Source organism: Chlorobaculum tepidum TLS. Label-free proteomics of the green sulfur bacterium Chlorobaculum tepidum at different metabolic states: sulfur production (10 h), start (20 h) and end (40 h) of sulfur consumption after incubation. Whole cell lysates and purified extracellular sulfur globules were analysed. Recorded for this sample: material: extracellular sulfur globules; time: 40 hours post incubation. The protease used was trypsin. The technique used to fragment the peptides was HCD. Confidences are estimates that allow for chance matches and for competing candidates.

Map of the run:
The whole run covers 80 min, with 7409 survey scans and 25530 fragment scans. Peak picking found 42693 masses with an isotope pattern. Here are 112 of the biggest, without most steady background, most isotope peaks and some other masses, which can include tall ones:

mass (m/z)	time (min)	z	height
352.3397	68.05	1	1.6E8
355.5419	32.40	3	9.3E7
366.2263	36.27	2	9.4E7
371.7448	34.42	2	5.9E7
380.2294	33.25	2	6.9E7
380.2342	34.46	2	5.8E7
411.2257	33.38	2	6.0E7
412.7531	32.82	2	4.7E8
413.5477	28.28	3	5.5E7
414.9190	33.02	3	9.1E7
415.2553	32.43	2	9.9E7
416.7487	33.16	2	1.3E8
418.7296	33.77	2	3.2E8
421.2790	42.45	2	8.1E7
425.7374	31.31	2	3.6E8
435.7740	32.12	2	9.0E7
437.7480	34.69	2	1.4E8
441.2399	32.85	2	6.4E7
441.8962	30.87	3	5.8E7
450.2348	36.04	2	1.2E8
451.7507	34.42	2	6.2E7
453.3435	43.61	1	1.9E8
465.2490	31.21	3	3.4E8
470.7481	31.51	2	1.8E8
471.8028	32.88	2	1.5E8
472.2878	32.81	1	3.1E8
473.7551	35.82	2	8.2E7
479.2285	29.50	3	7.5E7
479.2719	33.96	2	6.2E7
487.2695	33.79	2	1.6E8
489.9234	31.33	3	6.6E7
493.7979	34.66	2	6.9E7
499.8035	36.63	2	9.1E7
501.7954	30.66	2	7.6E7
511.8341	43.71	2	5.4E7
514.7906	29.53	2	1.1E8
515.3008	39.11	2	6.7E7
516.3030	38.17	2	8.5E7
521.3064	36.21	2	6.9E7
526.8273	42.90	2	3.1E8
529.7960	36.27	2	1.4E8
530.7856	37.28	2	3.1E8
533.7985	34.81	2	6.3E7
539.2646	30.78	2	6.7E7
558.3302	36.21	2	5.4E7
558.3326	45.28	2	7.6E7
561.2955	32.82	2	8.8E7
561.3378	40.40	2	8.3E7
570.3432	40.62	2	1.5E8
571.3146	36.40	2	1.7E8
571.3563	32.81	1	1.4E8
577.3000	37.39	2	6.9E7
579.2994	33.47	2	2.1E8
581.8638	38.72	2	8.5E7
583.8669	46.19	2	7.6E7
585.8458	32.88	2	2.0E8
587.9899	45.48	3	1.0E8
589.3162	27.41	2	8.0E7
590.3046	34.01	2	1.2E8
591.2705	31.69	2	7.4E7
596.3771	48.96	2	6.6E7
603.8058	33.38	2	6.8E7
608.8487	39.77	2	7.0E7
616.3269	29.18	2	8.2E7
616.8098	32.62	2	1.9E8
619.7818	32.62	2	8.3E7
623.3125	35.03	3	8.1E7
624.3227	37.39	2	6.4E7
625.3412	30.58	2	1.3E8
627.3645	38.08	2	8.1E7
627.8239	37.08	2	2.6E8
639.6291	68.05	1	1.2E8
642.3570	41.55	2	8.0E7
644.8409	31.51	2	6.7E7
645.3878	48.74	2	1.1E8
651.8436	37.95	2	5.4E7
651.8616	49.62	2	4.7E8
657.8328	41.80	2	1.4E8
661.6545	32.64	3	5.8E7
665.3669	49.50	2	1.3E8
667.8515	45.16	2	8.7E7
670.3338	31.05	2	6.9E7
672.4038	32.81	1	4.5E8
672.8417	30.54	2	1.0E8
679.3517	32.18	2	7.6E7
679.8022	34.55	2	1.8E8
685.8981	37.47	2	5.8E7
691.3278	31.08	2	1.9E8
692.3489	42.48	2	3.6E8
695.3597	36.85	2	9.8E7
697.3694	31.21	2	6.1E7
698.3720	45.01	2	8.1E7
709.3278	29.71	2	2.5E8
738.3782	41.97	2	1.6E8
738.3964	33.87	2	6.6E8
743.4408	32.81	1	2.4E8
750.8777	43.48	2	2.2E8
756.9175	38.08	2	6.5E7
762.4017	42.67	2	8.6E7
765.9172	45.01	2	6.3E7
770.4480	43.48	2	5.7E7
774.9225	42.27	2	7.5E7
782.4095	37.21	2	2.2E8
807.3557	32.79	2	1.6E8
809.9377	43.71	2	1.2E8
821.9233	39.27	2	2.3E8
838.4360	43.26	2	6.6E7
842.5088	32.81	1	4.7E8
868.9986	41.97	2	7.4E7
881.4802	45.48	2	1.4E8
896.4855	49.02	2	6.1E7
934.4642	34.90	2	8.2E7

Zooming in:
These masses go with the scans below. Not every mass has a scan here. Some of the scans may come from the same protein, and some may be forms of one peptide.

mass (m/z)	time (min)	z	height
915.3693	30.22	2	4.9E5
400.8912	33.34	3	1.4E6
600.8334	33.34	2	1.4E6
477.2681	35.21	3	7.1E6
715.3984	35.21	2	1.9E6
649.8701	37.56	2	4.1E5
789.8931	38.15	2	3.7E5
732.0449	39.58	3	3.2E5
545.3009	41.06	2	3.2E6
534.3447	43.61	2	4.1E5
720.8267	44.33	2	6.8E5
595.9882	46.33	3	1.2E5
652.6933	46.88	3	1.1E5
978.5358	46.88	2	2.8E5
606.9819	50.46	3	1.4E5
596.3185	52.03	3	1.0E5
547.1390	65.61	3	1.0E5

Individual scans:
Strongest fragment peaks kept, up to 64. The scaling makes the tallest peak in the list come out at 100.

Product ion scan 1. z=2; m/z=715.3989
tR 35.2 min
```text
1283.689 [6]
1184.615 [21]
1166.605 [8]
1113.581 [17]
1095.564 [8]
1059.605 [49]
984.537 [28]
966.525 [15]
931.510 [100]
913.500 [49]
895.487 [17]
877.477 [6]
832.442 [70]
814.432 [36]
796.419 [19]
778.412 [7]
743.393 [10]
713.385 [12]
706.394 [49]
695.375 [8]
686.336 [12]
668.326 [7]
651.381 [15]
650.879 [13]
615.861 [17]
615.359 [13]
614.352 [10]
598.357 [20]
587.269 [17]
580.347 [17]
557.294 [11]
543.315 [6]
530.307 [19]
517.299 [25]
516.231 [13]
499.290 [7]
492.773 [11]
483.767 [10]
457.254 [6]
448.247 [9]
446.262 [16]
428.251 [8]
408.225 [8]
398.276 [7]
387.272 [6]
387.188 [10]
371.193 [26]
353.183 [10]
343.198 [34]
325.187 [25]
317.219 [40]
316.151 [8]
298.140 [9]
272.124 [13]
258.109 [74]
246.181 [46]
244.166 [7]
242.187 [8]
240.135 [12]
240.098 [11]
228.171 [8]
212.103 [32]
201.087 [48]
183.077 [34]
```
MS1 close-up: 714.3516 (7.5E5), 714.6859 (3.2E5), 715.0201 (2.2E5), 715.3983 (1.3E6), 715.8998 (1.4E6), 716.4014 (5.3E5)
Annotated peaks: 246.181 y2 +VK, 317.219 y3 +A, 446.262 y4 +E, 517.299 y5 +A, 832.442 y8 +DTV, 931.510 y9 +V, 1059.605 y10 +K, 530.307 y10^2, 615.359 y12^2 +GL, 650.879 y13^2 +A, 201.087 b2 +EA, 258.109 b3 +G, 371.193 b4 +L, 499.290 b5 +K, 598.357 b6 +V, 713.385 b7 +D, 814.432 b8 +T, 913.500 b9 +V, 457.254 b9^2, 984.537 b10 +A, 492.773 b10^2, 1113.581 b11 +E, 557.294 b11^2, 1184.615 b12 +A, 1283.689 b13 +V, 228.171 y2-H2O, 428.251 y4-H2O, 183.077 b2-H2O, 240.098 b3-H2O, 353.183 b4-H2O, 580.347 b6-H2O, 695.375 b7-H2O, 796.419 b8-H2O, 895.487 b9-H2O, 448.247 b9-H2O^2, 966.525 b10-H2O, 483.767 b10-H2O^2, 1095.564 b11-H2O, 1166.605 b12-H2O, 343.198 a4, 706.394 precursor-H2O^2, 242.187 int. LK, 272.124 int. AEA, 298.140 int. VDT-H2O, 316.151 int. VDT, 387.188 int. DTVA, 398.276 int. GLKV, 615.861 y12^2+i, 651.381 y13^2+i
Sequence: EAGLKVDTVAEAVK 99%
Protein: Ketol-acid reductoisomerase (NADP(+)) (ilvC, Q8KER7)

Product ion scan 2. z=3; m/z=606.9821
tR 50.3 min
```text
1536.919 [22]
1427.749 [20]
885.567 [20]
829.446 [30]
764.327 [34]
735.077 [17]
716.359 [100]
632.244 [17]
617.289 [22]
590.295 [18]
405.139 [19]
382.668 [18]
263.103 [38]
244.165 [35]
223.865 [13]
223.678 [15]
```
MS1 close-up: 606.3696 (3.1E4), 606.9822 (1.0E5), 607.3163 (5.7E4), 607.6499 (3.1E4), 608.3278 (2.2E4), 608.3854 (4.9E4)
Annotated peaks: 716.359 y6, 829.446 y7 +L, 405.139 b3 +W[+31.9898]AD, 617.289 b5 +IV, 764.327 b6 +M[+15.9949]
Sequence: W[+31.9898]ADIVM[+15.9949]ILLPDQTQK 40%
Protein: Ketol-acid reductoisomerase (NADP(+)) (ilvC, Q8KER7), if the peptide is right

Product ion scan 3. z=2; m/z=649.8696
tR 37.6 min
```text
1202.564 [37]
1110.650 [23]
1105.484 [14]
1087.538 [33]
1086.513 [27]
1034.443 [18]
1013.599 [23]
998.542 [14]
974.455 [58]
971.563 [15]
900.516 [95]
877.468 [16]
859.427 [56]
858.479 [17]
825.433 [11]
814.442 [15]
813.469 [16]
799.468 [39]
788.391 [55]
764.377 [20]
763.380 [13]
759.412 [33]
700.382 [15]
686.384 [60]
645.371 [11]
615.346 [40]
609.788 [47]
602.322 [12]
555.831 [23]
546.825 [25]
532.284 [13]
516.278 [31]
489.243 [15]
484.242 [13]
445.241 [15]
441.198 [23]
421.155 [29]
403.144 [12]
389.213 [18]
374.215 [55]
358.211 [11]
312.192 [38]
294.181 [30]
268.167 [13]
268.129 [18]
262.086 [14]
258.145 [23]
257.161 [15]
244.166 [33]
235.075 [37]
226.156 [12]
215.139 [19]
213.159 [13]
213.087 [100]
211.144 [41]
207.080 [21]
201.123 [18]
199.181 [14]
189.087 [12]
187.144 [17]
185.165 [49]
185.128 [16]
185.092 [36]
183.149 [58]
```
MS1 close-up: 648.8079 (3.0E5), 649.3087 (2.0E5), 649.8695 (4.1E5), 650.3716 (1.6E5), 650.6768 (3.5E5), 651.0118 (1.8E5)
Annotated peaks: 244.166 y2 +PK, 358.211 y3 +N, 445.241 y4 +S, 516.278 y5 +A, 615.346 y6 +V, 686.384 y7 +A, 799.468 y8 +L, 900.516 y9 +T, 1013.599 y10 +L, 1110.650 y11 +P, 555.831 y11^2, 189.087 b2 +ST, 226.156 y2-H2O, 546.825 y11-H2O^2, 268.129 b3-H2O, 258.145 a3, 294.181 int. TPL-H2O, 312.192 int. TPL
Sequence: STPLTLAVASNPK 99%
Protein: 2-succinyl-5-enolpyruvyl-6-hydroxy-3-cyclohexene-1-carboxylate synthase (menD, Q8KBE8)

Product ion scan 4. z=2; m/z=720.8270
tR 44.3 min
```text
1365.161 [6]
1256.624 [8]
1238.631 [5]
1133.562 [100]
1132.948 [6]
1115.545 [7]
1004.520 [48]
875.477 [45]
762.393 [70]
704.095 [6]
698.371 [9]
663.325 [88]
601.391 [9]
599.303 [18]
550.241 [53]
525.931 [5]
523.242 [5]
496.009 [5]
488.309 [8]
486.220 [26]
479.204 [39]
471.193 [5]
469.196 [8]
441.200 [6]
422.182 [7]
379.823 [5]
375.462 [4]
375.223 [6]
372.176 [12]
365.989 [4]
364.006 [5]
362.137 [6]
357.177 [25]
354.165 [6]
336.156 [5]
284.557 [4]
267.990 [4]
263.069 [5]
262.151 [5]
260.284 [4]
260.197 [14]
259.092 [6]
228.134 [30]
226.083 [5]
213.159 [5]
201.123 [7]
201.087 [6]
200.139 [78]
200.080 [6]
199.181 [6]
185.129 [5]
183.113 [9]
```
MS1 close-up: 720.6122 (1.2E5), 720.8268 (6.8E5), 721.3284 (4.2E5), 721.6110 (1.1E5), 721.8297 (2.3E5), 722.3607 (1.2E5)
Annotated peaks: -
Sequence: no confident match

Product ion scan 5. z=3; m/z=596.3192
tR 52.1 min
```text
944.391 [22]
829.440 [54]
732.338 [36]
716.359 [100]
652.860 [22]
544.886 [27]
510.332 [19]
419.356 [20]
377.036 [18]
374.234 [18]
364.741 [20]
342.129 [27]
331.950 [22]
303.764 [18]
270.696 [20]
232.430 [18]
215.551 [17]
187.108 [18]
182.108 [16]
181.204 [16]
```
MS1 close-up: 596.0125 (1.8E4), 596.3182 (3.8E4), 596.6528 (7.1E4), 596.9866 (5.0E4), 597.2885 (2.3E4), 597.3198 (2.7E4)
Annotated peaks: 716.359 y6, 829.440 y7 +L, 732.338 b6
Sequence: WADIVM[+15.9949]ILLPDQTQK 60%
Protein: Ketol-acid reductoisomerase (NADP(+)) (ilvC, Q8KER7), if the peptide is right

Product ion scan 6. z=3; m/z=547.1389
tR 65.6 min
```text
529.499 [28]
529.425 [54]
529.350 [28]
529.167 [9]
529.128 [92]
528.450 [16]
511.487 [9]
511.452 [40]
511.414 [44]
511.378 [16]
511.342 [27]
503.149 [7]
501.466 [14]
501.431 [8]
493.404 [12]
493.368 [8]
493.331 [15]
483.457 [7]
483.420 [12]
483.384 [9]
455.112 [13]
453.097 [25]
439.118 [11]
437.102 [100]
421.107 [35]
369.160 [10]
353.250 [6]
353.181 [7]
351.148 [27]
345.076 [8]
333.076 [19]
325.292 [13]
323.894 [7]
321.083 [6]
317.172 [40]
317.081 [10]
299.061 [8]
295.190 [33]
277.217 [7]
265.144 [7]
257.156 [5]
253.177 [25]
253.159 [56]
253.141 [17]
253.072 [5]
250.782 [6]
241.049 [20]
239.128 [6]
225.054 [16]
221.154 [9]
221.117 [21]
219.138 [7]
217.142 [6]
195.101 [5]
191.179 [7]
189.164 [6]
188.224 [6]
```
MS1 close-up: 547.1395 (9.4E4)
Annotated peaks: -
Sequence: none found

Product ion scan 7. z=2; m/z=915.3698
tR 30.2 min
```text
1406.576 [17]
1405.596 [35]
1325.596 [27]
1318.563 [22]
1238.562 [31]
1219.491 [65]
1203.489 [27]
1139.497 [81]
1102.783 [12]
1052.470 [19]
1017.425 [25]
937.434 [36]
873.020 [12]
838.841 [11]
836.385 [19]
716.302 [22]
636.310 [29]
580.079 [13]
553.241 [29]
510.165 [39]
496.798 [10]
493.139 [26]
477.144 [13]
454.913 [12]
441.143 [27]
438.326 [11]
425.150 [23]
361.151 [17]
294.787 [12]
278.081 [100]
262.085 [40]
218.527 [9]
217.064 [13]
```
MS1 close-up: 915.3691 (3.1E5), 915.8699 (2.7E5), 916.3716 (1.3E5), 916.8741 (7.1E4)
Annotated peaks: 553.241 y5, 716.302 y6 +Y, 1017.425 y9 +TAE, 1219.491 y11 +SD, 1318.563 y12 +V, 1405.596 y13 +S, 262.085 b2 +M[+15.9949]N, 425.150 b3 +Y, 361.151 b3-CH4SO, 278.081 int. GGM[+31.9898], 441.143 int. YGGM[+31.9898]
Sequence: M[+15.9949]NYSVSDTAEYGGM[+31.9898]TR 40%
Protein: Ketol-acid reductoisomerase (NADP(+)) (ilvC, Q8KER7), if the peptide is right

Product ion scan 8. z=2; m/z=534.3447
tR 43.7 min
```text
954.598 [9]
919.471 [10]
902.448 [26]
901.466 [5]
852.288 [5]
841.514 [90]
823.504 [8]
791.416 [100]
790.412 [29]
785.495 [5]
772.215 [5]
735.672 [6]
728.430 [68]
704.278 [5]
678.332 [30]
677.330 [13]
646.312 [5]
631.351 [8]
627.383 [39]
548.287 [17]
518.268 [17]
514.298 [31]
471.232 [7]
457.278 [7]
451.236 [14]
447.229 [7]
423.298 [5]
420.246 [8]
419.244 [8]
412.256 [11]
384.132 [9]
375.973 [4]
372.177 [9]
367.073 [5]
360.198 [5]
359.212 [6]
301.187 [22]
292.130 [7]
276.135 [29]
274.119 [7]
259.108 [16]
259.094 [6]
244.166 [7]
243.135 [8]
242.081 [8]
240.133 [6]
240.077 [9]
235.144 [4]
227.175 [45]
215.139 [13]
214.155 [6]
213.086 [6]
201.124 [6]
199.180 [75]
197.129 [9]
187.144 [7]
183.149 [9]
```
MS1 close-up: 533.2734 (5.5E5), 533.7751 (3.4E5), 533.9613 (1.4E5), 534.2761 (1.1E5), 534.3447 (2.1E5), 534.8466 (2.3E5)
Annotated peaks: 244.166 y2 +PK, 301.187 y3 +G, 457.278 y5 +GV, 514.298 y6 +G, 627.383 y7 +I, 728.430 y8 +T, 841.514 y9 +L, 954.598 y10 +L, 227.175 b2 +LL, 823.504 y9-H2O, 412.256 y9-H2O^2, 423.298 b4-H2O, 199.180 a2, 187.144 int. LT-CO, 197.129 int. LT-H2O, 215.139 int. LT
Sequence: LLLTIGGVGPK 99%
Protein: Holliday junction branch migration complex subunit RuvA (ruvA, Q8KFR0)
Likely interfering peptide: FQLEEMLR, 2+, precursor 533.27. Ions: 276.135 b2, 419.244 y3, 548.287 y4, 677.330 y5, 790.412 y6

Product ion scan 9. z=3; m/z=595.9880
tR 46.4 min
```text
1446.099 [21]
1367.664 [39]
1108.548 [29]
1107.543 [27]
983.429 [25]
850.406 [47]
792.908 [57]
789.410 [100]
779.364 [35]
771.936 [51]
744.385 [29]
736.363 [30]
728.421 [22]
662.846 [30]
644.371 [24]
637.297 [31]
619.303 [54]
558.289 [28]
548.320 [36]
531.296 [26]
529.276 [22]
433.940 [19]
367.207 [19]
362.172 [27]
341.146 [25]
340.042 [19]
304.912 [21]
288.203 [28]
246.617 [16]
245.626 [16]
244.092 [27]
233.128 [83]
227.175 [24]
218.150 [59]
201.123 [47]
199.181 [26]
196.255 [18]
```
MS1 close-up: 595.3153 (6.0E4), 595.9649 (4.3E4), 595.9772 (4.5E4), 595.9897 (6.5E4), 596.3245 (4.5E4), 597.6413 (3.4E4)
Annotated peaks: 548.320 y4, 728.421 y12^2, 771.936 y13^2 +S, 244.092 b2 +NE, 531.296 y4-NH3, 644.371 y5-NH3, 1107.543 b10-H2O, 1108.548 b10-NH3
Sequence: NESPLRELEGLPLYR 60%
Protein: Uncharacterized protein (CT1213, Q8KD42), if the peptide is right

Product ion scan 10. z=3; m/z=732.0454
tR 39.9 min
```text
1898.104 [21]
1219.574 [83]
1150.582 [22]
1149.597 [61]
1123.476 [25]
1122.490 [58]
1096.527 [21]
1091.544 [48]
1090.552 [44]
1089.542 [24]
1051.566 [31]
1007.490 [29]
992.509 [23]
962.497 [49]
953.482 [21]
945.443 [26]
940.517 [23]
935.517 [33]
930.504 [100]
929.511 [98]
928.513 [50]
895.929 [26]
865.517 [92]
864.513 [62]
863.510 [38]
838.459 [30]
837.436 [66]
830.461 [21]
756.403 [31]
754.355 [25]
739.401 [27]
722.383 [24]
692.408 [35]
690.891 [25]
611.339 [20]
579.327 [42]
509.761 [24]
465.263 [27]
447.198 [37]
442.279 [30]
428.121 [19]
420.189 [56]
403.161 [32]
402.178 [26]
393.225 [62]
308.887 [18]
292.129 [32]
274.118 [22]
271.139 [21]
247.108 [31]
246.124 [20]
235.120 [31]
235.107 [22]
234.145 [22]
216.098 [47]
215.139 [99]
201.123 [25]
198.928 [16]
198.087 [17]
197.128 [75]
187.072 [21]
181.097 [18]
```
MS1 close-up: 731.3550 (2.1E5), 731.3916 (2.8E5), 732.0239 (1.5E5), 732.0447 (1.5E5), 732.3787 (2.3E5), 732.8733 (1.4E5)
Annotated peaks: 611.339 y5, 837.436 y7 +PE, 739.401 y13^2, 962.497 y17^2, 271.139 b3 +AAQ, 1150.582 y10-H2O
Sequence: AAQPPDHPVLLAM[+15.9949]PETSYLK 60%
Protein: Uncharacterized protein (CT1213, Q8KD42), if the peptide is right

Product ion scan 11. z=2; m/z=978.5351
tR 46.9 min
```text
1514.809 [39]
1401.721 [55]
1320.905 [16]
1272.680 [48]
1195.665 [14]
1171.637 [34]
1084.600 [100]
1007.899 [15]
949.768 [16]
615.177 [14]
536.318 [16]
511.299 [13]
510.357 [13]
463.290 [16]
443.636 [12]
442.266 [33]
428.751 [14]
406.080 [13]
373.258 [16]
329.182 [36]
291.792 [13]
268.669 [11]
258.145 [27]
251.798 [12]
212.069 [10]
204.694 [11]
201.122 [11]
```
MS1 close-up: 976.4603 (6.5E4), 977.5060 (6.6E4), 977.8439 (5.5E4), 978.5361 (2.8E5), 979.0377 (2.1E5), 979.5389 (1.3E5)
Annotated peaks: 373.258 y3 +VVR, 1084.600 y10, 1171.637 y11 +S, 1272.680 y12 +T, 1401.721 y13 +E, 1514.809 y14 +L, 329.182 b4, 442.266 b5 +I, 201.122 int. IS, 258.145 int. ISG
Sequence: AISGILETSPGLSVEEVVR 90%
Protein: Holliday junction branch migration complex subunit RuvA (ruvA, Q8KFR0)

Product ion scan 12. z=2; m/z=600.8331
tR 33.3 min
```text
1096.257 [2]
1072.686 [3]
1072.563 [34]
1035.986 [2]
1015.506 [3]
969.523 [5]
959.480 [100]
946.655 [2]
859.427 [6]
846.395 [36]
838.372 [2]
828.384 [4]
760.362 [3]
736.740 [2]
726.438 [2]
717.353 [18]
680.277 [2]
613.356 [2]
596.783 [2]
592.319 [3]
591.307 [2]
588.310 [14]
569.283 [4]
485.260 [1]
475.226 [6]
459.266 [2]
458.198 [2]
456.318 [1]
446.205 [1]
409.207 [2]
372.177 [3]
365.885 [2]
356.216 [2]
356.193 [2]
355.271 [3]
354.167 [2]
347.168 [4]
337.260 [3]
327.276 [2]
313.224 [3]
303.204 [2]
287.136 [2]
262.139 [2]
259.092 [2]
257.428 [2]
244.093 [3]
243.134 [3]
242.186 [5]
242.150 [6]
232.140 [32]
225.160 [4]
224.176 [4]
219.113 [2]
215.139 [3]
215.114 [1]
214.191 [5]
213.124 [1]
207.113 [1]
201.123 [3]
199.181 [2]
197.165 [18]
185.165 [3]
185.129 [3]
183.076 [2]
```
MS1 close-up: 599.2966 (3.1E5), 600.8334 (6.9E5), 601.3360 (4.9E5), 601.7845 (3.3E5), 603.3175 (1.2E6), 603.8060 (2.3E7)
Annotated peaks: 232.140 y2 +GR, 347.168 y3 +D, 475.226 y4 +Q, 588.310 y5 +I, 717.353 y6 +E, 846.395 y7 +E, 959.480 y8 +L, 1072.563 y9 +I, 242.186 b2 +KI, 355.271 b3 +L, 613.356 b5 +EE, 726.438 b6 +I, 969.523 b8 +QD, 215.114 y2-NH3, 458.198 y4-NH3, 828.384 y7-H2O, 224.176 b2-H2O, 225.160 b2-NH3, 337.260 b3-H2O, 214.191 a2, 327.276 a3, 592.319 precursor-NH3^2, 215.139 int. LE-CO, 242.150 int. IQ, 243.134 int. LE, 244.093 int. QD, 259.092 int. EE, 354.167 int. LEE-H2O, 356.216 int. ILE, 372.177 int. LEE, 485.260 int. ILEE
Sequence: KILEEIQDGR 99%
Protein: Ketol-acid reductoisomerase (NADP(+)) (ilvC, Q8KER7)

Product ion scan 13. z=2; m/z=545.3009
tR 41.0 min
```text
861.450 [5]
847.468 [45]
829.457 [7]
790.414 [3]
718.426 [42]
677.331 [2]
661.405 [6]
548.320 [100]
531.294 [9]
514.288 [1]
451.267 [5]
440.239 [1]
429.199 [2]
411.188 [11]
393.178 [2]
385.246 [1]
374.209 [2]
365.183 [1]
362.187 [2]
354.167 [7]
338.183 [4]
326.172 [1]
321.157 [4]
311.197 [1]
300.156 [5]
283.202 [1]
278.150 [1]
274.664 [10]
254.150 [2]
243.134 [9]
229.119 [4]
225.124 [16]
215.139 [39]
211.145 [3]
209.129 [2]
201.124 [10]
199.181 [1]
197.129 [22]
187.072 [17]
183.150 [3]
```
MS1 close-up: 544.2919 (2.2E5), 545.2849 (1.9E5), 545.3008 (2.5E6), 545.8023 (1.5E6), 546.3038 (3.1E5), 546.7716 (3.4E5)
Annotated peaks: 338.183 y2 +YR, 451.267 y3 +L, 548.320 y4 +P, 274.664 y4^2, 661.405 y5 +L, 718.426 y6 +G, 847.468 y7 +E, 243.134 b2 +EL, 429.199 b4 +EG, 321.157 y2-NH3, 531.294 y4-NH3, 829.457 y7-H2O, 225.124 b2-H2O, 354.167 b3-H2O, 411.188 b4-H2O, 215.139 a2, 183.150 int. LP-CO, 187.072 int. EG, 211.145 int. LP, 300.156 int. LEG, 374.209 int. PLY
Sequence: ELEGLPLYR 99%
Protein: Uncharacterized protein (CT1213, Q8KD42)

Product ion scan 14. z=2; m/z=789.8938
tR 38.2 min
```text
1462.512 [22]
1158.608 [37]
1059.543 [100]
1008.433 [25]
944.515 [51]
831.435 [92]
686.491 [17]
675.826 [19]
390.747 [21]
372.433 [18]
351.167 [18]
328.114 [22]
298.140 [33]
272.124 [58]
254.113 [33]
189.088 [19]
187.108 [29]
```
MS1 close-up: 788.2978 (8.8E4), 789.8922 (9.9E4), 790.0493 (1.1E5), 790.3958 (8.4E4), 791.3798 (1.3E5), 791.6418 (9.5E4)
Annotated peaks: 831.435 y7, 944.515 y8 +I, 1059.543 y9 +D, 1158.608 y10 +V, 189.088 b2 +ST, 272.124 b3-H2O
Sequence: STTMVDISQEALQR 90%
Protein: Uncharacterized protein (CT1213, Q8KD42)

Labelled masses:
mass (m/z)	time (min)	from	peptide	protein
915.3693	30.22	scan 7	M[+15.9949]NYSVSDTAEYGGM[+31.9898]TR (only a guess)	ilvC, if the peptide is right
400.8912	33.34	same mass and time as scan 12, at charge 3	KILEEIQDGR	ilvC
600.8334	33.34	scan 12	KILEEIQDGR	ilvC
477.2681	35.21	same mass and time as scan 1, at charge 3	EAGLKVDTVAEAVK	ilvC
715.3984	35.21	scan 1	EAGLKVDTVAEAVK	ilvC
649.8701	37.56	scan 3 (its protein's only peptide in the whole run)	STPLTLAVASNPK	menD (rests on one peptide)
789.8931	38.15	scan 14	STTMVDISQEALQR	Uncharacterized protein (Q8KD42)
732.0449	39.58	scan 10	AAQPPDHPVLLAM[+15.9949]PETSYLK (uncertain)	Uncharacterized protein (Q8KD42), if the peptide is right
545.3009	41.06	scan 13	ELEGLPLYR	Uncharacterized protein (Q8KD42)
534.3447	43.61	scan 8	LLLTIGGVGPK	ruvA
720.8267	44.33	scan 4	unlabelled	-
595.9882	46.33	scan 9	NESPLRELEGLPLYR (uncertain)	Uncharacterized protein (Q8KD42), if the peptide is right
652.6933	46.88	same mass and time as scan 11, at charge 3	AISGILETSPGLSVEEVVR	ruvA
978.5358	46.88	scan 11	AISGILETSPGLSVEEVVR	ruvA
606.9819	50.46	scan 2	W[+31.9898]ADIVM[+15.9949]ILLPDQTQK (only a guess)	ilvC, if the peptide is right
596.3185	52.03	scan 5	WADIVM[+15.9949]ILLPDQTQK (uncertain)	ilvC, if the peptide is right
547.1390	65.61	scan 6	unlabelled	-

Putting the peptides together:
- Scans 1 and 12: 2 peptides of Ketol-acid reductoisomerase (NADP(+)) (ilvC, Q8KER7). These scans cover residues 58-71 and 276-285 of its 330 residues. Scans 2, 5 and 7 may belong here too.
- Scans 8 and 11: 2 peptides of Holliday junction branch migration complex subunit RuvA (ruvA, Q8KFR0). These scans cover residues 74-84 and 173-191 of its 201 residues.
- Scans 13 and 14: 2 peptides of Uncharacterized protein (CT1213, Q8KD42). These scans cover residues 161-169 and 243-256 of its 394 residues. Scans 9 and 10 may belong here too.